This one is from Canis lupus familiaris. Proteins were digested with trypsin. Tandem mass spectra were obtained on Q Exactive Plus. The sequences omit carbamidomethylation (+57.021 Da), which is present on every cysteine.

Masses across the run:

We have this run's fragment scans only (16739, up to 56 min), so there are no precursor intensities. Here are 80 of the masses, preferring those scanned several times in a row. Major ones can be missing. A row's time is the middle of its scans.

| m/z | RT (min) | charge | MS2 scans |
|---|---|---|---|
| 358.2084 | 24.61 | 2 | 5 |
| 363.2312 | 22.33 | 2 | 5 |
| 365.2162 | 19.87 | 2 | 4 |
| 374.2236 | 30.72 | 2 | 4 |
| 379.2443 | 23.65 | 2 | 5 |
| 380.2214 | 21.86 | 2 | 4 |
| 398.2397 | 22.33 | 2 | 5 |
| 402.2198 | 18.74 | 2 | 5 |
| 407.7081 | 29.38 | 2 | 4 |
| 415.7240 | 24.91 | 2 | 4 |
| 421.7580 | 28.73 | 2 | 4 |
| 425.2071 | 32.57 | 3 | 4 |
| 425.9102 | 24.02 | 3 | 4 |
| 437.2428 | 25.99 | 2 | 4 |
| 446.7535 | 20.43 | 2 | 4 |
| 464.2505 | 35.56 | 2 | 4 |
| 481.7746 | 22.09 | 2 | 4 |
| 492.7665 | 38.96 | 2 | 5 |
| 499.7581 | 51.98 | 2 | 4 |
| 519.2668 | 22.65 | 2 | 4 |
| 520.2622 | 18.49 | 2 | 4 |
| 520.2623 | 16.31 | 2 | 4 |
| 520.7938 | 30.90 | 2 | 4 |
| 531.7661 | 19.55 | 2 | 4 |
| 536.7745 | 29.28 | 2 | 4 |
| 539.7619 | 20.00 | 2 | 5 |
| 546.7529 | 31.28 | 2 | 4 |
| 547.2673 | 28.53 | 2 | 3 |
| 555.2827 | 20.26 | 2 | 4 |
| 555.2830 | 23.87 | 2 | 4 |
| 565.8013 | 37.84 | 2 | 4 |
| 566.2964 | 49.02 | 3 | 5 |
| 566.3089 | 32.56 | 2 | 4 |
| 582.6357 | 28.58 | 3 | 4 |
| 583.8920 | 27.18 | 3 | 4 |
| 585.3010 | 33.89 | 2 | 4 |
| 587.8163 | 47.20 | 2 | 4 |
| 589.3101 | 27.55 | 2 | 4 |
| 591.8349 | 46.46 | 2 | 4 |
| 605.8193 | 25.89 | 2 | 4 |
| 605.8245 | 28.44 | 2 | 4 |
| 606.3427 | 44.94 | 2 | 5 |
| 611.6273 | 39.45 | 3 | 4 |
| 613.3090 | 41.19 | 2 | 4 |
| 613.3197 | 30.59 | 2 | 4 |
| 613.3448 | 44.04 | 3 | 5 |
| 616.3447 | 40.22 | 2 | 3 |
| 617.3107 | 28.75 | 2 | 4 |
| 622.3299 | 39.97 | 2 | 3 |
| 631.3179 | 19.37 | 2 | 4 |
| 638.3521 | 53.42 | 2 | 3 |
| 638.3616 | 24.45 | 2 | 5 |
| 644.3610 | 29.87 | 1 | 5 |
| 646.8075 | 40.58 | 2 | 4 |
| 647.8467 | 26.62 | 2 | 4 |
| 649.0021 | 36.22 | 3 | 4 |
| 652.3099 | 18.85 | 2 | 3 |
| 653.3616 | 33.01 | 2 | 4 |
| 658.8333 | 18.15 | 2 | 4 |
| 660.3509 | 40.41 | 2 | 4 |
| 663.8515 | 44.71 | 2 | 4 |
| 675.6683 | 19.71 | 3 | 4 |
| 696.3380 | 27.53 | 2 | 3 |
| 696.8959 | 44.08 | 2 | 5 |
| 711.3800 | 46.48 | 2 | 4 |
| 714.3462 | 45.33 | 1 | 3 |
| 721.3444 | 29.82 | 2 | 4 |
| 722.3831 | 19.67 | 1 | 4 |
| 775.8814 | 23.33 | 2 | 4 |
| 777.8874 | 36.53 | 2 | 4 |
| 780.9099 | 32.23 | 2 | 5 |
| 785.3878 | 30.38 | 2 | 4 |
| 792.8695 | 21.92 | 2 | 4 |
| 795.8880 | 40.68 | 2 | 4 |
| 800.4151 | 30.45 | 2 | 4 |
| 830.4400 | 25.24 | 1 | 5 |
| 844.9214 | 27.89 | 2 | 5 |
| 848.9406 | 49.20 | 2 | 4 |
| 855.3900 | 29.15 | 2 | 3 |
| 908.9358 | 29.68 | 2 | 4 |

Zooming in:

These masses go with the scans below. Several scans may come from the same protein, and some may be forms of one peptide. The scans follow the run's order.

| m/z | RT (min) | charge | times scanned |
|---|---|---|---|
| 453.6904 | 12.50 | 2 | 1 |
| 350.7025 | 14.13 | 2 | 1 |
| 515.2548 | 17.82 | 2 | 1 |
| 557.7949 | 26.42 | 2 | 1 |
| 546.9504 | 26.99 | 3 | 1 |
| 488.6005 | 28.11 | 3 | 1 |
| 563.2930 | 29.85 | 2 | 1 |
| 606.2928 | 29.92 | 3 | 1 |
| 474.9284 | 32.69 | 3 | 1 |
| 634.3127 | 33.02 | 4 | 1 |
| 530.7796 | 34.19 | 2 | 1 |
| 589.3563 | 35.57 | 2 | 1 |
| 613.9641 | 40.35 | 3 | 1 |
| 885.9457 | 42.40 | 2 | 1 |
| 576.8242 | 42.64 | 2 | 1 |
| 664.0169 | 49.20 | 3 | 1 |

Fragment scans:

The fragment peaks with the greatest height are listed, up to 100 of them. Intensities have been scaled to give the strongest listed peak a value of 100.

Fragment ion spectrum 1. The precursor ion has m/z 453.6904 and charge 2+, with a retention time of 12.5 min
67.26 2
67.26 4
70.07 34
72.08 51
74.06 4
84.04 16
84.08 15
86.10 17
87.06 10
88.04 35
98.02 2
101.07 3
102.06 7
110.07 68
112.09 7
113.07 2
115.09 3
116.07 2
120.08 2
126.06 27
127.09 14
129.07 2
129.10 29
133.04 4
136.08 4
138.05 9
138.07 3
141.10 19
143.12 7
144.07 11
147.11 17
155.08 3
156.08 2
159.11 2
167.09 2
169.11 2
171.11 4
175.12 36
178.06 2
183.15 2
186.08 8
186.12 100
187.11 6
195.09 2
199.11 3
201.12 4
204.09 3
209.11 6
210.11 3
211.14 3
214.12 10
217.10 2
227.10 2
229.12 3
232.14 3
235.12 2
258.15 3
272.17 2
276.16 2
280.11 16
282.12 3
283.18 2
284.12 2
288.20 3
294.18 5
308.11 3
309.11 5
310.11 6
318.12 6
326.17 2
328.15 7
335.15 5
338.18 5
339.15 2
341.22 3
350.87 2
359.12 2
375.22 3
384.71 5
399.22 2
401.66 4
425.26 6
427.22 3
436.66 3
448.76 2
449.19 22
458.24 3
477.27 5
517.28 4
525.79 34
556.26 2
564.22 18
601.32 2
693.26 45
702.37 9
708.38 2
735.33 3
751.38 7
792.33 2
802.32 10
Putative IDs:
1. NVEDNCR (0.99)
Assigned peaks: 72.08: V immonium, 84.04: E-H2O immonium, 87.06: a(1), 88.04: D immonium, 102.06: E immonium, 112.09: R-NH3 immonium, 133.04: C(cam) immonium, 175.12: y(1), 186.12: a(2), 214.12: b(2), 318.12: y(2)-NH3, 335.15: y(2), 359.12: internal EDN, 449.19: y(3), 564.22: y(4), 693.26: y(5), 792.33: y(6)

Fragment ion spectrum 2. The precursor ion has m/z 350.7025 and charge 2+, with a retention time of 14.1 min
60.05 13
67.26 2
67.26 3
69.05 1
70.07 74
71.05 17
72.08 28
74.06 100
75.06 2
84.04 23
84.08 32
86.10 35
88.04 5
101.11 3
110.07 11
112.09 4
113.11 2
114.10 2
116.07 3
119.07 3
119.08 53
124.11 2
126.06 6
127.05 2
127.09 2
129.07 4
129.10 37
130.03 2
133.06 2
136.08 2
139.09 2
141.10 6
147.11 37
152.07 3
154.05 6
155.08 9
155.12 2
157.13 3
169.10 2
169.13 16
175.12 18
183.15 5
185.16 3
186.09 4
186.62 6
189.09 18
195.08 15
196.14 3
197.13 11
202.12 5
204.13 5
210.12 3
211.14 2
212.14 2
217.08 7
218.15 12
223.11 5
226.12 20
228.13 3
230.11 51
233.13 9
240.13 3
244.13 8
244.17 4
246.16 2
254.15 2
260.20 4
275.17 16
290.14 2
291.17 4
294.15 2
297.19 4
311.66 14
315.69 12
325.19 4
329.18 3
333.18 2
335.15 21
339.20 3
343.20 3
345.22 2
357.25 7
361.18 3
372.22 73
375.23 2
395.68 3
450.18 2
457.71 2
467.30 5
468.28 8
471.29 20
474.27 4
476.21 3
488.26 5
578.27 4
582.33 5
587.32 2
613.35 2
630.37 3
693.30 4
Putative IDs:
1. TQVPGAK (0.95)
Assigned peaks: 70.07: P immonium, 72.08: V immonium, 74.06: a(1), 84.04: Q-NH3 immonium, 84.08: K-NH3 immonium, 101.11: K immonium, 127.09: internal PG-CO, 129.07: internal GA, 129.10: y(1)-H2O, 147.11: y(1), 155.08: internal PG, 169.13: internal VP-CO, 186.62: y(4) 2+, 197.13: internal VP, 202.12: a(2), 218.15: y(2), 226.12: internal PGA, 228.13: internal QV, 230.11: b(2), 254.15: internal VPG, 275.17: y(3), 325.19: internal QVP, 329.18: b(3), 372.22: y(4), 471.29: y(5), 582.33: y(6)-NH3

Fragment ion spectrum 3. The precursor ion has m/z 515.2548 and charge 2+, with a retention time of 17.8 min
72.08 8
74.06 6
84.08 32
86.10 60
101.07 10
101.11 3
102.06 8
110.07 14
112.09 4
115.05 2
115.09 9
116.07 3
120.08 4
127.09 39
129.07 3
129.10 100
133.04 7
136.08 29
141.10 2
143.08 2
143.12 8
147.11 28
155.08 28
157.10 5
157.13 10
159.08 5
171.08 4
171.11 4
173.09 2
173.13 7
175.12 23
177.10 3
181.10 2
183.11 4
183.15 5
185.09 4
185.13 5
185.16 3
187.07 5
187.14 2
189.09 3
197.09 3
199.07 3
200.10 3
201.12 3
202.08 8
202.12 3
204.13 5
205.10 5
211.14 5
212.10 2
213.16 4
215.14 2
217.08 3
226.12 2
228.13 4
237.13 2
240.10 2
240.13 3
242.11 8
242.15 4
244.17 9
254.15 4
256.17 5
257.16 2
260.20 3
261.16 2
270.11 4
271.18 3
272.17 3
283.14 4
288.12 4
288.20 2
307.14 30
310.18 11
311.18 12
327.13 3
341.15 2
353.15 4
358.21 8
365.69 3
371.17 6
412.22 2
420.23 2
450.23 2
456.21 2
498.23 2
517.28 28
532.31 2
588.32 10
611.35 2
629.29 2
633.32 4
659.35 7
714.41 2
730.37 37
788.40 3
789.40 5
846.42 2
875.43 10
Putative IDs:
1. GPSEAAPICK (0.99)
Assigned peaks: 84.08: K-NH3 immonium, 86.10: L/I immonium, 101.11: K immonium, 102.06: E immonium, 127.09: a(2), 129.10: y(1)-H2O, 133.04: C(cam) immonium, 147.11: y(1), 155.08: b(2), 240.13: internal AAP, 242.11: b(3), 270.11: internal SEA-H2O, 288.12: internal SEA, 307.14: y(2), 353.15: b(4)-H2O, 371.17: internal PIC, 420.23: y(3), 456.21: internal PSEAA, 517.28: y(4), 588.32: y(5), 659.35: y(6), 788.40: y(7), 875.43: y(8)

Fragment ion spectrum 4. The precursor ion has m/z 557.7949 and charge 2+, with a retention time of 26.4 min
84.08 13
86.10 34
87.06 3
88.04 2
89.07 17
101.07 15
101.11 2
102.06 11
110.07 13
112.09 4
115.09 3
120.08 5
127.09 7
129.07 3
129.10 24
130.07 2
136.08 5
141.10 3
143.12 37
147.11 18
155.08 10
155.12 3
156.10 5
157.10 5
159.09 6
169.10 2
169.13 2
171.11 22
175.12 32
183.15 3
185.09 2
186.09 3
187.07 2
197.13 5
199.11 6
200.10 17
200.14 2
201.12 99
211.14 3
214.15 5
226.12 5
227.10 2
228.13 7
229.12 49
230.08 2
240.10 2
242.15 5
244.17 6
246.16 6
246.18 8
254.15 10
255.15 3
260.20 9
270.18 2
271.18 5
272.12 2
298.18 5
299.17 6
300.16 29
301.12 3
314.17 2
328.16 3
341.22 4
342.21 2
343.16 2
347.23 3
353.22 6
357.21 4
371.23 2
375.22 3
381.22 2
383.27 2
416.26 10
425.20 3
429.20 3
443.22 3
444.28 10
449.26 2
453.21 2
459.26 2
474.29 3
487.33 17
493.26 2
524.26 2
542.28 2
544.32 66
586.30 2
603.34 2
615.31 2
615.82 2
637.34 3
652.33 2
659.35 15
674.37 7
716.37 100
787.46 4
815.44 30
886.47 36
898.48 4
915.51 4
Putative IDs:
1. EVAVGDGAGLAR (0.99)
Assigned peaks: 86.10: L/I immonium, 88.04: D immonium, 101.07: internal GA-CO, 102.06: a(1), 112.09: R-NH3 immonium, 129.07: internal GA, 129.10: internal VG-CO, 143.12: internal VA-CO, 157.10: internal VG, 171.11: internal VA, 175.12: y(1), 186.09: internal GAG, 201.12: a(2), 228.13: internal AVG, 229.12: b(2), 230.08: internal GDG, 242.15: internal AGL, 246.16: y(2), 270.18: internal VAV, 272.12: internal VGD, 299.17: internal GAGL, 300.16: b(3), 301.12: internal GDGA, 342.21: y(3)-NH3, 343.16: internal AVGD, 381.22: b(4)-H2O, 416.26: y(4), 544.32: y(6), 659.35: y(7), 716.37: y(8), 815.44: y(9), 886.47: y(10)

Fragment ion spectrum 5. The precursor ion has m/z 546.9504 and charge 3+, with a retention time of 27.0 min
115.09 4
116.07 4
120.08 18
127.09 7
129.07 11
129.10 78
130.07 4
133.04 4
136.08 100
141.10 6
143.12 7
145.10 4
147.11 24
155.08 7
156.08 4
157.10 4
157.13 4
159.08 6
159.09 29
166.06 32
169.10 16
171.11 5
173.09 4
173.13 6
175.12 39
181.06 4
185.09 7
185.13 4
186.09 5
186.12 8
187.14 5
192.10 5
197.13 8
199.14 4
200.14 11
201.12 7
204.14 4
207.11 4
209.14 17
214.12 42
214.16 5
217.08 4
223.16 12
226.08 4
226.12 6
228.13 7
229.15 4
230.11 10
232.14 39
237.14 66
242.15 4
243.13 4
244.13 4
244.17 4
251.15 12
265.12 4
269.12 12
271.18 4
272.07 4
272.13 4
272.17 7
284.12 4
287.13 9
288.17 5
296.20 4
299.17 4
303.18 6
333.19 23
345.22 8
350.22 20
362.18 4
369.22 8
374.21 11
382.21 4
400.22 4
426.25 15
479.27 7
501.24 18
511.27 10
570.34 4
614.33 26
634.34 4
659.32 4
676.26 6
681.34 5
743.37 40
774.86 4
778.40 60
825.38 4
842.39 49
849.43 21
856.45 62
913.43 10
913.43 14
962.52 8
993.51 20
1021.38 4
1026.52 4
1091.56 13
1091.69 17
Putative IDs:
1. VNLGTQLAPSM[Oxidation]HAAGR (0.95)
2. VNLGTQLAP[Oxidation]SMHAAGR (0.05)
The peaks do not settle the modification site.
Assigned peaks, taking the likeliest candidate: 175.12: y(1), 186.12: a(2), 214.12: b(2), 232.14: y(2), 303.18: y(3), 374.21: y(4), 511.27: y(5), 681.34: y(7)-CH4SO, 778.40: y(8)-CH4SO, 842.39: y(8), 849.43: y(9)-CH4SO, 913.43: y(9), 962.52: y(10)-CH4SO, 1026.52: y(10)

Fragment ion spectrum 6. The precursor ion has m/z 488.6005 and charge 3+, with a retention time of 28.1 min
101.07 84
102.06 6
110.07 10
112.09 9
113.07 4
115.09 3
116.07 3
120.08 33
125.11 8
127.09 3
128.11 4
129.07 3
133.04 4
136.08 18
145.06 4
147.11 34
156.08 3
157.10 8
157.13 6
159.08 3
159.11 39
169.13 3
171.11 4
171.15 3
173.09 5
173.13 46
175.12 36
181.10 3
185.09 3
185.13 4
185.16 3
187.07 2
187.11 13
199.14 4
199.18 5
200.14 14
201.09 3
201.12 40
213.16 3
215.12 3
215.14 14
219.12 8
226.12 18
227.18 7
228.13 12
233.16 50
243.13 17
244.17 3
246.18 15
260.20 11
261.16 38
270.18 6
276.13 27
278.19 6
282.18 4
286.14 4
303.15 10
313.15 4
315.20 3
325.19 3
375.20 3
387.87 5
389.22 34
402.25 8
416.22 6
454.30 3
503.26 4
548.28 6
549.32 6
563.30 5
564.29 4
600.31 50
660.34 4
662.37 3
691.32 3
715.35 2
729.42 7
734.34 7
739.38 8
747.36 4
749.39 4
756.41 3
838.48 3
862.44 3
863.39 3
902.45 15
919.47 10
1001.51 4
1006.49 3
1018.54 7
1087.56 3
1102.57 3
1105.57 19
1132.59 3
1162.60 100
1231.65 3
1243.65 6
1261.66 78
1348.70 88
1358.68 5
Putative IDs:
1. LSVGSVYRPSPSGR as its M+2 isotope (0.99)
Assigned peaks: 112.09: R-NH3 immonium, 136.08: Y immonium, 145.06: internal GS, 157.10: internal VG, 159.11: internal SV-CO, 173.13: a(2), 175.12: y(1), 185.09: internal PS, 187.11: internal SV, 201.12: b(2), 215.12: y(2)-NH3, 282.18: b(3)-H2O, 416.22: y(4), 503.26: y(5), 600.31: y(6), 739.38: y(7)-NH3, 756.41: y(7), 902.45: y(8)-NH3, 919.47: y(8), 1001.51: y(9)-NH3, 1018.54: y(9), 1087.56: y(10)-H2O, 1105.57: y(10), 1162.60: y(11), 1243.65: y(12)-H2O, 1261.66: y(12), 1348.70: y(13)

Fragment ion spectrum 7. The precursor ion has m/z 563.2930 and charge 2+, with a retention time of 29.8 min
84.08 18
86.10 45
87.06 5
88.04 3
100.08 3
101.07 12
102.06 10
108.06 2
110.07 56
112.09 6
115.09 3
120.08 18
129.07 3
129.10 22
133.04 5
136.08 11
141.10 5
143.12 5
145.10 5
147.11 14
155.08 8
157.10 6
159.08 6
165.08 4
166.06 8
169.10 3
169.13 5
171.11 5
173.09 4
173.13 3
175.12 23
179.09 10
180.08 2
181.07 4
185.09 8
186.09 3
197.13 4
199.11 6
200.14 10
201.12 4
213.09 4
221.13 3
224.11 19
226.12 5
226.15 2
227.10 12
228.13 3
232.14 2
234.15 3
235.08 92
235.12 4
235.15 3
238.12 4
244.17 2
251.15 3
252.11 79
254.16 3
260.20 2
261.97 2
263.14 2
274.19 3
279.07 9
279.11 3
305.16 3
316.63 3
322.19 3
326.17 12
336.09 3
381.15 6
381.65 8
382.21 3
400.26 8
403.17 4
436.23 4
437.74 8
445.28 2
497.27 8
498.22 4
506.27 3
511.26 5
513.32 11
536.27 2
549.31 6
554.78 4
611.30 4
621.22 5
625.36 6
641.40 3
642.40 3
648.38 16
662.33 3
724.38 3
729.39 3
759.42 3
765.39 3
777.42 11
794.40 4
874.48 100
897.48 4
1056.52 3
Putative IDs:
1. NHPEVLNFR (0.99)
Assigned peaks: 86.10: L/I immonium, 87.06: a(1), 102.06: E immonium, 110.07: H immonium, 112.09: R-NH3 immonium, 120.08: F immonium, 175.12: y(1), 199.11: internal PE-CO, 200.14: internal LN-CO, 224.11: a(2), 227.10: internal PE, 228.13: internal LN, 235.08: b(2)-NH3, 235.12: internal HP, 252.11: b(2), 305.16: y(2)-NH3, 322.19: y(2), 326.17: internal PEV, 436.23: y(3), 437.74: y(7) 2+, 497.27: y(8)-H2O 2+, 506.27: y(8) 2+, 549.31: y(4), 554.78: precursor-NH3 2+, 648.38: y(5), 759.42: y(6)-H2O, 777.42: y(6), 874.48: y(7)

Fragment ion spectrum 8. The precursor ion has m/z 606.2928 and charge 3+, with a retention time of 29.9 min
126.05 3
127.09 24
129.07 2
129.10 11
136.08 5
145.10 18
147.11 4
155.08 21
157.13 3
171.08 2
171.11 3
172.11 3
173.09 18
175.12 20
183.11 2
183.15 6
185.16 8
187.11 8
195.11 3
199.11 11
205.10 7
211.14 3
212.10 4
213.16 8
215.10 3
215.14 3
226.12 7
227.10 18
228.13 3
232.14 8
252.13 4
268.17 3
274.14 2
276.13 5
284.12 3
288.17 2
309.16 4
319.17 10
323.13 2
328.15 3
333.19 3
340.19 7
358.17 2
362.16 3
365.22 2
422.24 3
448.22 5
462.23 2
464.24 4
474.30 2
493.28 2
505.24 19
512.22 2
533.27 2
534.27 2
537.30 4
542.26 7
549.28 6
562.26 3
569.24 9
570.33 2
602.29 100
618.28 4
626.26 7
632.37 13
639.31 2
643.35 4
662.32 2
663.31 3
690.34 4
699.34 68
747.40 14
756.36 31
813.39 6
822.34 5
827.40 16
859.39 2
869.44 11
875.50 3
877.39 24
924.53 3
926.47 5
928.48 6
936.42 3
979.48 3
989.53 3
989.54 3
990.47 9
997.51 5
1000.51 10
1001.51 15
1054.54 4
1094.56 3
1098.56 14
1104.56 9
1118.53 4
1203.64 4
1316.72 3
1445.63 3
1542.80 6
Putative IDs: unidentified

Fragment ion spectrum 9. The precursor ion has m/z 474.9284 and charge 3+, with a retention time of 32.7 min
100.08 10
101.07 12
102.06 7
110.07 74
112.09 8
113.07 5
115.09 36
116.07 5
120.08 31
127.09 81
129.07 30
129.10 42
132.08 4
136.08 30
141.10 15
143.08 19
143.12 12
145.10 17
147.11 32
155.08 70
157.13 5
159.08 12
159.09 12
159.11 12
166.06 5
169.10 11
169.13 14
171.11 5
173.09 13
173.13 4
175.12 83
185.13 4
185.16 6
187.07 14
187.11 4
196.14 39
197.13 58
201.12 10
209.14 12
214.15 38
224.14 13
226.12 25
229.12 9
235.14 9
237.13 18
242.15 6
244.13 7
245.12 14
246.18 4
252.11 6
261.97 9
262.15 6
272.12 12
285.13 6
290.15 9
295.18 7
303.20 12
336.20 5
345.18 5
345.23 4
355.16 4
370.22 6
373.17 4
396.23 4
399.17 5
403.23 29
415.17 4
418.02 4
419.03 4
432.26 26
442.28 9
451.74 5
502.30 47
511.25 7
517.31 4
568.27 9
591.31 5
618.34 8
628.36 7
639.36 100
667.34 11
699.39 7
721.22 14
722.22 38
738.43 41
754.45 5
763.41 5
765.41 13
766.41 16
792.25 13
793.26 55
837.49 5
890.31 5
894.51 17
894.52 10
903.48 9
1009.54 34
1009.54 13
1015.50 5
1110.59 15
Putative IDs: no reliable match

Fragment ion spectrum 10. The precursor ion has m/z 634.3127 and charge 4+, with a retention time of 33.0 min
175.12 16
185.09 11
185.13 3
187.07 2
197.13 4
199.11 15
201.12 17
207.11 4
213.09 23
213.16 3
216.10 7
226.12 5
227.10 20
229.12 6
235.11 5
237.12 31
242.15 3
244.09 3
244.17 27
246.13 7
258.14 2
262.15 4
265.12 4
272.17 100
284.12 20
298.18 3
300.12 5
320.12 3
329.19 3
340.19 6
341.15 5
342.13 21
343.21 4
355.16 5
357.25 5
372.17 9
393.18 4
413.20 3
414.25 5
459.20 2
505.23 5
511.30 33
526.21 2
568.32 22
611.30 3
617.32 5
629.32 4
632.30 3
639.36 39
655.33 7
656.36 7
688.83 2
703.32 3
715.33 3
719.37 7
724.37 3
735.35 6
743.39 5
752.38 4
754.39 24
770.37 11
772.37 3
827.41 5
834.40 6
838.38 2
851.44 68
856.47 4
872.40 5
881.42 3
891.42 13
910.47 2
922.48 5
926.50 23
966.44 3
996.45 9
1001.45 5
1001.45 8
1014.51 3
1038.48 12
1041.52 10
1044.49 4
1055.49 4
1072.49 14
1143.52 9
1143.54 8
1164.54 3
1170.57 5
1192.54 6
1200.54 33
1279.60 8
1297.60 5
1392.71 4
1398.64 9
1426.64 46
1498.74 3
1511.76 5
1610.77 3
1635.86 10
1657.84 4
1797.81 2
Putative IDs:
1. YAHSLYHEAAGPELAAPDAGPAAPR as its M+2 isotope (0.99)
Assigned peaks: 175.12: y(1), 185.09: internal PD-CO, 185.13: internal LA, 187.07: internal DA, 199.11: internal PE-CO, 201.12: internal SL, 207.11: a(2), 213.09: internal PD, 226.12: internal AGP, 227.10: internal PE, 235.11: b(2), 244.09: internal DAG, 272.17: y(2), 284.12: internal GPE, 340.19: internal PEL, 341.15: internal PDAG, 343.21: y(3), 355.16: internal AGPE, 372.17: b(3), 414.25: y(4), 459.20: b(4), 511.30: y(5), 568.32: y(6), 639.36: y(7), 735.35: b(6), 754.39: y(8), 770.37: b(14) 2+, 851.44: y(9), 872.40: b(7), 922.48: y(10), 1001.45: b(8), 1044.49: a(9), 1072.49: b(9), 1143.52: b(10), 1170.57: b(24)-H2O 2+, 1200.54: b(11), 1297.60: b(12), 1398.64: a(13), 1426.64: b(13), 1610.77: b(15)

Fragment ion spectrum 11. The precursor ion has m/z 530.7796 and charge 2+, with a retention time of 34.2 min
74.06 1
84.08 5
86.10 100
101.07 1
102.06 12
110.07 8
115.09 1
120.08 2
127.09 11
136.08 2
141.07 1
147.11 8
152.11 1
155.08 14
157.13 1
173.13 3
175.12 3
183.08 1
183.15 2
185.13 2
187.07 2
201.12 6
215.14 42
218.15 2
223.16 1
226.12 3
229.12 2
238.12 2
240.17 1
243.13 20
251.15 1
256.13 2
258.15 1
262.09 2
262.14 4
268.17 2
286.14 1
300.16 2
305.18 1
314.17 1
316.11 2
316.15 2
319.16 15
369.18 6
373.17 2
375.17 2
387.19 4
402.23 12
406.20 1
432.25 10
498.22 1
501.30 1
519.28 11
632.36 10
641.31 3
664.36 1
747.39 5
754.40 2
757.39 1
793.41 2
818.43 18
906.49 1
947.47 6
Putative IDs:
1. LEADLSLGDK (0.99)
Assigned peaks: 84.08: K-NH3 immonium, 86.10: L/I immonium, 102.06: E immonium, 147.11: y(1), 173.13: internal LS-CO, 187.07: internal AD, 201.12: internal LS, 215.14: a(2), 229.12: internal DL, 243.13: b(2), 258.15: internal SLG, 262.14: y(2), 286.14: internal LGD, 300.16: internal ADL, 314.17: b(3), 316.11: internal EAD, 316.15: internal DLS, 319.16: y(3), 373.17: internal SLGD, 387.19: internal ADLS, 432.25: y(4), 519.28: y(5), 632.36: y(6), 747.39: y(7), 818.43: y(8), 947.47: y(9)

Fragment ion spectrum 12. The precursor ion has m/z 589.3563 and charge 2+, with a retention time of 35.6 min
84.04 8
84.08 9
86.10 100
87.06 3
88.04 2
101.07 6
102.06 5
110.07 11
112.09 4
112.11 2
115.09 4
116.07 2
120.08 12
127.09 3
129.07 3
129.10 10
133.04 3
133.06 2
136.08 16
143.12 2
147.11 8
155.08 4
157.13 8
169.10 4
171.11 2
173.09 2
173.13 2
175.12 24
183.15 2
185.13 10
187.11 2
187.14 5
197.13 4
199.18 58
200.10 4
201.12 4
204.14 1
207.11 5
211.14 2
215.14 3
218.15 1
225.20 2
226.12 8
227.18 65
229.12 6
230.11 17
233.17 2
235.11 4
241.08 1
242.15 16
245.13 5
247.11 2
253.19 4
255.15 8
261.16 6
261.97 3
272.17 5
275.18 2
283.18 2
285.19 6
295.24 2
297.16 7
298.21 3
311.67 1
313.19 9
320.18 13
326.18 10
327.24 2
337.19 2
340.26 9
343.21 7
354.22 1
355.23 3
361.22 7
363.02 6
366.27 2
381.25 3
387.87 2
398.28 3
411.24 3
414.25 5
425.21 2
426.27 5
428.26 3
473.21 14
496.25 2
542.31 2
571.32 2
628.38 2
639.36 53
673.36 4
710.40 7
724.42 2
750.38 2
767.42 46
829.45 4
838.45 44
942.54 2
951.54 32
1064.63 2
Putative IDs:
1. LLLAGAPQAPAR (0.95)
Assigned peaks: 84.04: Q-NH3 immonium, 86.10: L/I immonium, 101.07: Q immonium, 112.09: R-NH3 immonium, 129.07: internal AG, 157.13: internal LA-CO, 169.10: internal AP, 175.12: y(1), 185.13: internal LA, 199.18: a(2), 200.10: internal QA, 226.12: internal PQ, 227.18: b(2), 242.15: internal LAG, 297.16: internal APQ, 298.21: internal LLA, 311.67: y(6)-NH3 2+, 313.19: internal LAGA, 320.18: y(6) 2+, 326.18: y(3)-NH3, 340.26: b(3), 343.21: y(3), 355.23: internal LLAG, 414.25: y(4), 639.36: y(6), 710.40: y(7), 767.42: y(8), 838.45: y(9), 951.54: y(10), 1064.63: y(11)
Another precursor seems to contribute: YALSNSIGPVR (2+, m/z 588.82): 235.11: b(2), 428.26: y(4), 628.38: y(6), 829.45: y(8), 942.54: y(9)

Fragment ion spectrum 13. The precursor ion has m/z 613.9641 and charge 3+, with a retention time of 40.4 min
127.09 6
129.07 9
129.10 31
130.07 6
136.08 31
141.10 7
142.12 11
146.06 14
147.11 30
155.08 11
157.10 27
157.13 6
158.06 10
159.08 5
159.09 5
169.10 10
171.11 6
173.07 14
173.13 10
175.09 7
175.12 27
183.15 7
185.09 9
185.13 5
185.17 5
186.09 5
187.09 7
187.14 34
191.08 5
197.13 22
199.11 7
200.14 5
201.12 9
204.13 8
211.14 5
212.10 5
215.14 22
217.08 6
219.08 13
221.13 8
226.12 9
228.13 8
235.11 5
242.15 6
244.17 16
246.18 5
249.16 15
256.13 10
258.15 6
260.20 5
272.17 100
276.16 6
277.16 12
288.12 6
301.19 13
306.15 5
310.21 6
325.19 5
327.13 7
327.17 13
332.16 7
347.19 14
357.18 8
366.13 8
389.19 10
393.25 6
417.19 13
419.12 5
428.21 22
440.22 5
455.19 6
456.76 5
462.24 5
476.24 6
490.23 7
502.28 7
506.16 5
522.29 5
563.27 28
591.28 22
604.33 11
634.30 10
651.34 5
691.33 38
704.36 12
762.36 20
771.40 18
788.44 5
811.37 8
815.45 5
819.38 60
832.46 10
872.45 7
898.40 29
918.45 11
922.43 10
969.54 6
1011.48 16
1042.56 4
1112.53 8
Putative IDs: no peptide assigned

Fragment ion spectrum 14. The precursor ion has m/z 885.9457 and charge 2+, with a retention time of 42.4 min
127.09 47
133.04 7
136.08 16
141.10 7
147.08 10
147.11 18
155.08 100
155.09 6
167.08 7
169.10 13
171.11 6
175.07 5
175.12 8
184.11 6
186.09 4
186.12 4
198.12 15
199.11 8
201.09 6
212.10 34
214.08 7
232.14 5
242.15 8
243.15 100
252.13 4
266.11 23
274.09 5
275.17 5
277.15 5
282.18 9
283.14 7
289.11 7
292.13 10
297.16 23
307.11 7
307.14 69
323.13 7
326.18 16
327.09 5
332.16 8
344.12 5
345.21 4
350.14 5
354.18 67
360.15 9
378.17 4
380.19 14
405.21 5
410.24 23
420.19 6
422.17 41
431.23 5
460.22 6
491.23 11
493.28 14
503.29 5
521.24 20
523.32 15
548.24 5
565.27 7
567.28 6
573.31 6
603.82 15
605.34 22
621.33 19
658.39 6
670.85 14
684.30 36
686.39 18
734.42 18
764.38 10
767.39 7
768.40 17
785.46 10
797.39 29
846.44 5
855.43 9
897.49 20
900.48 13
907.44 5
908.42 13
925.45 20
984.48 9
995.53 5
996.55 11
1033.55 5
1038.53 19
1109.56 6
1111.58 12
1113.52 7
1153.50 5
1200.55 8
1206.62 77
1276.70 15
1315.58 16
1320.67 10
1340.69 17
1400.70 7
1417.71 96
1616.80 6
Putative IDs:
1. GPAQPNPALQLYVDCK (0.99)
Assigned peaks: 127.09: a(2), 133.04: C(cam) immonium, 136.08: Y immonium, 141.10: internal PA-CO, 147.11: y(1), 155.08: b(2), 169.10: internal PA, 184.11: internal PN-CO, 198.12: a(3), 212.10: internal PN, 242.15: internal LQ, 277.15: internal LY, 282.18: internal PAL, 283.14: internal NPA, 297.16: internal PAQ, 307.14: y(2), 326.18: a(4), 354.18: b(4), 380.19: internal PNPA, 405.21: internal QLY, 410.24: internal PALQ, 422.17: y(3), 493.28: internal PNPAL, 521.24: y(4), 523.32: internal PALQL, 565.27: b(6), 603.82: y(10) 2+, 621.33: internal PNPALQ, 684.30: y(5), 686.39: internal PALQLY, 764.38: y(13)-H2O 2+, 797.39: y(6), 846.44: b(9), 907.44: y(7)-H2O, 908.42: y(7)-NH3, 925.45: y(7), 1038.53: y(8), 1109.56: y(9), 1206.62: y(10), 1320.67: y(11), 1417.71: y(12), 1616.80: y(14)

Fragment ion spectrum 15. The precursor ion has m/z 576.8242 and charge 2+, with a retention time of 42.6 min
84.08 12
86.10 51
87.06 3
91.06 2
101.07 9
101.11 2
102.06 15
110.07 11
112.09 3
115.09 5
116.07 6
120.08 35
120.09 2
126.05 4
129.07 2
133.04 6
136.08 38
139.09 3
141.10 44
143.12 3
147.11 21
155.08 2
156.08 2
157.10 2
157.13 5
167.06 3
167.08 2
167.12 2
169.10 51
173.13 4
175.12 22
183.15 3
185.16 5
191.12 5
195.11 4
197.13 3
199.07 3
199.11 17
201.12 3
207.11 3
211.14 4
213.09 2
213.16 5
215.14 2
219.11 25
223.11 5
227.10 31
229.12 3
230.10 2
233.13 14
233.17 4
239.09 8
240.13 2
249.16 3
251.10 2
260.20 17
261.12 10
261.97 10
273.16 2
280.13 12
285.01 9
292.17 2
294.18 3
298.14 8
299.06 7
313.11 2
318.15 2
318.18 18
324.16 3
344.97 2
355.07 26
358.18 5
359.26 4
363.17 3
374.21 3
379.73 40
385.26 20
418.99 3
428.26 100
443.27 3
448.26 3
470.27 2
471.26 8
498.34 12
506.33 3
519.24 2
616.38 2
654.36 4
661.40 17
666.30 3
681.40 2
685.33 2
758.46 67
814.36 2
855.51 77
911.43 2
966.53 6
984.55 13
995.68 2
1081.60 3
Putative IDs:
1. APEPPYLPLR (0.99)
Assigned peaks: 86.10: L/I immonium, 102.06: E immonium, 112.09: R-NH3 immonium, 136.08: Y immonium, 141.10: a(2), 167.12: internal PP-CO, 169.10: b(2), 175.12: y(1), 183.15: internal LP-CO, 195.11: internal PP, 199.11: internal PE-CO, 211.14: internal LP, 227.10: internal PE, 233.13: internal PY-CO, 261.12: internal PY, 280.13: b(3)-H2O, 298.14: b(3), 324.16: internal PEP, 358.18: internal PPY, 374.21: internal PYL, 379.73: y(6) 2+, 385.26: y(3), 428.26: y(7) 2+, 471.26: internal PPYL, 498.34: y(4), 661.40: y(5), 681.40: internal PPYLPL, 758.46: y(6), 855.51: y(7), 984.55: y(8), 1081.60: y(9)

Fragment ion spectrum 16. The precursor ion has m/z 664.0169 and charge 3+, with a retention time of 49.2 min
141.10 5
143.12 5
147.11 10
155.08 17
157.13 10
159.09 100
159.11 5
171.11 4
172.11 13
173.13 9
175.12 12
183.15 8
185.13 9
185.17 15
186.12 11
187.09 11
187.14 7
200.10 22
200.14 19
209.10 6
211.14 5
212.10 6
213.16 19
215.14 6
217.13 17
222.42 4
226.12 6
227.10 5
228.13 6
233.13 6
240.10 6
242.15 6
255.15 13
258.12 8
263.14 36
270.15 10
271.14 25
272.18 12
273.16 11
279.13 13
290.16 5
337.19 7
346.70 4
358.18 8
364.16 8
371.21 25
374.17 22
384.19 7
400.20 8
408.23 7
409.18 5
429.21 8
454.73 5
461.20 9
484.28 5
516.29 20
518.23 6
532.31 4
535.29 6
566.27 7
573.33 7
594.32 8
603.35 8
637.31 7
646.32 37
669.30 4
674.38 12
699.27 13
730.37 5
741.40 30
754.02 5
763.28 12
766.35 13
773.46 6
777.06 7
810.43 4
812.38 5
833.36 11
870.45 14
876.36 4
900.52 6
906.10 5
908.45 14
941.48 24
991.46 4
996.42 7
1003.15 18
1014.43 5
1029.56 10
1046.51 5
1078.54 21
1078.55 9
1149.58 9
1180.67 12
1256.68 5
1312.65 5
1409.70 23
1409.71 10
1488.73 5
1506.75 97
Putative IDs:
1. LAWLPPYAHAEPQPPFR (0.99)
Assigned peaks: 157.13: a(2), 159.09: W immonium, 175.12: y(1), 185.13: b(2), 358.18: internal PPY, 371.21: b(3), 409.18: internal AHAE, 429.21: internal PPYA, 484.28: b(4), 516.29: y(4), 566.27: internal PPYAH, 637.31: internal PPYAHA, 669.30: internal PYAHAE, 741.40: y(6), 810.43: y(14) 2+, 870.45: y(7), 908.45: b(16) 2+, 941.48: y(8), 1078.54: y(9), 1149.58: y(10), 1312.65: y(11), 1409.70: y(12), 1488.73: y(13)-H2O, 1506.75: y(13)

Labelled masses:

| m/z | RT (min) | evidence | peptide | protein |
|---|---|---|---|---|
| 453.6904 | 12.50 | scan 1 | NVEDNCR | THBS3 |
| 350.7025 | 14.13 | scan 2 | TQVPGAK | AHNAK nucleoprotein 2 (A0A8C0MAN8) |
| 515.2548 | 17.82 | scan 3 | GPSEAAPICK | AHNAK nucleoprotein 2 (A0A8C0MAN8) |
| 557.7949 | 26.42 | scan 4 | EVAVGDGAGLAR | protein-lysine 6-oxidase (A0A8C0Z190) |
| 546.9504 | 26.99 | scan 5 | VNLGTQLAPSM[Oxidation]HAAGR (site uncertain) | ADAM12 |
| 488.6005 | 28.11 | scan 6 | LSVGSVYRPSPSGR as its M+2 isotope | protein-lysine 6-oxidase (A0A8C0Z190) |
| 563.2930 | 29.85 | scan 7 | NHPEVLNFR | ADAM12 |
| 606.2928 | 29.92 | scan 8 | unknown | - |
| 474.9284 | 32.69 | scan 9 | unknown | - |
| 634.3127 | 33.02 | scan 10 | YAHSLYHEAAGPELAAPDAGPAAPR as its M+2 isotope | protein-lysine 6-oxidase (A0A8C0Z190) |
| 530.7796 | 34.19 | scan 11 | LEADLSLGDK | AHNAK nucleoprotein 2 (A0A8C0MAN8) |
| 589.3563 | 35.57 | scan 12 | LLLAGAPQAPAR | protein-lysine 6-oxidase (A0A8C0Z190) |
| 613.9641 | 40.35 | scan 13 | unknown | - |
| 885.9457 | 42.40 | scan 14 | GPAQPNPALQLYVDCK | THBS3 |
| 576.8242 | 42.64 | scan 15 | APEPPYLPLR | protein-lysine 6-oxidase (A0A8C0Z190) |
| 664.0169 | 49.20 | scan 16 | LAWLPPYAHAEPQPPFR | protein-lysine 6-oxidase (A0A8C0Z190) |

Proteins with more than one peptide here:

- Scans 1 and 14: 2 peptides of Thrombospondin-3 (THBS3, A0A8C0PG23). These scans cover residues 131-146 and 514-520 of its 956 residues.
- Scans 2, 3 and 11: 3 peptides of AHNAK nucleoprotein 2 (A0A8C0MAN8). These scans cover residues 43-59 and 473-482 of its 800 residues.
- Scans 4, 6, 10, 12, 15 and 16: 6 peptides of protein-lysine 6-oxidase (A0A8C0Z190). These scans cover residues 80-91, 150-161, 302-353 and 372-385 of its 763 residues.
- Scans 5 and 7: 2 peptides of ADAM metallopeptidase domain 12 (ADAM12, A0A8P0SVE1). These scans cover residues 154-169 and 199-207 of its 1022 residues.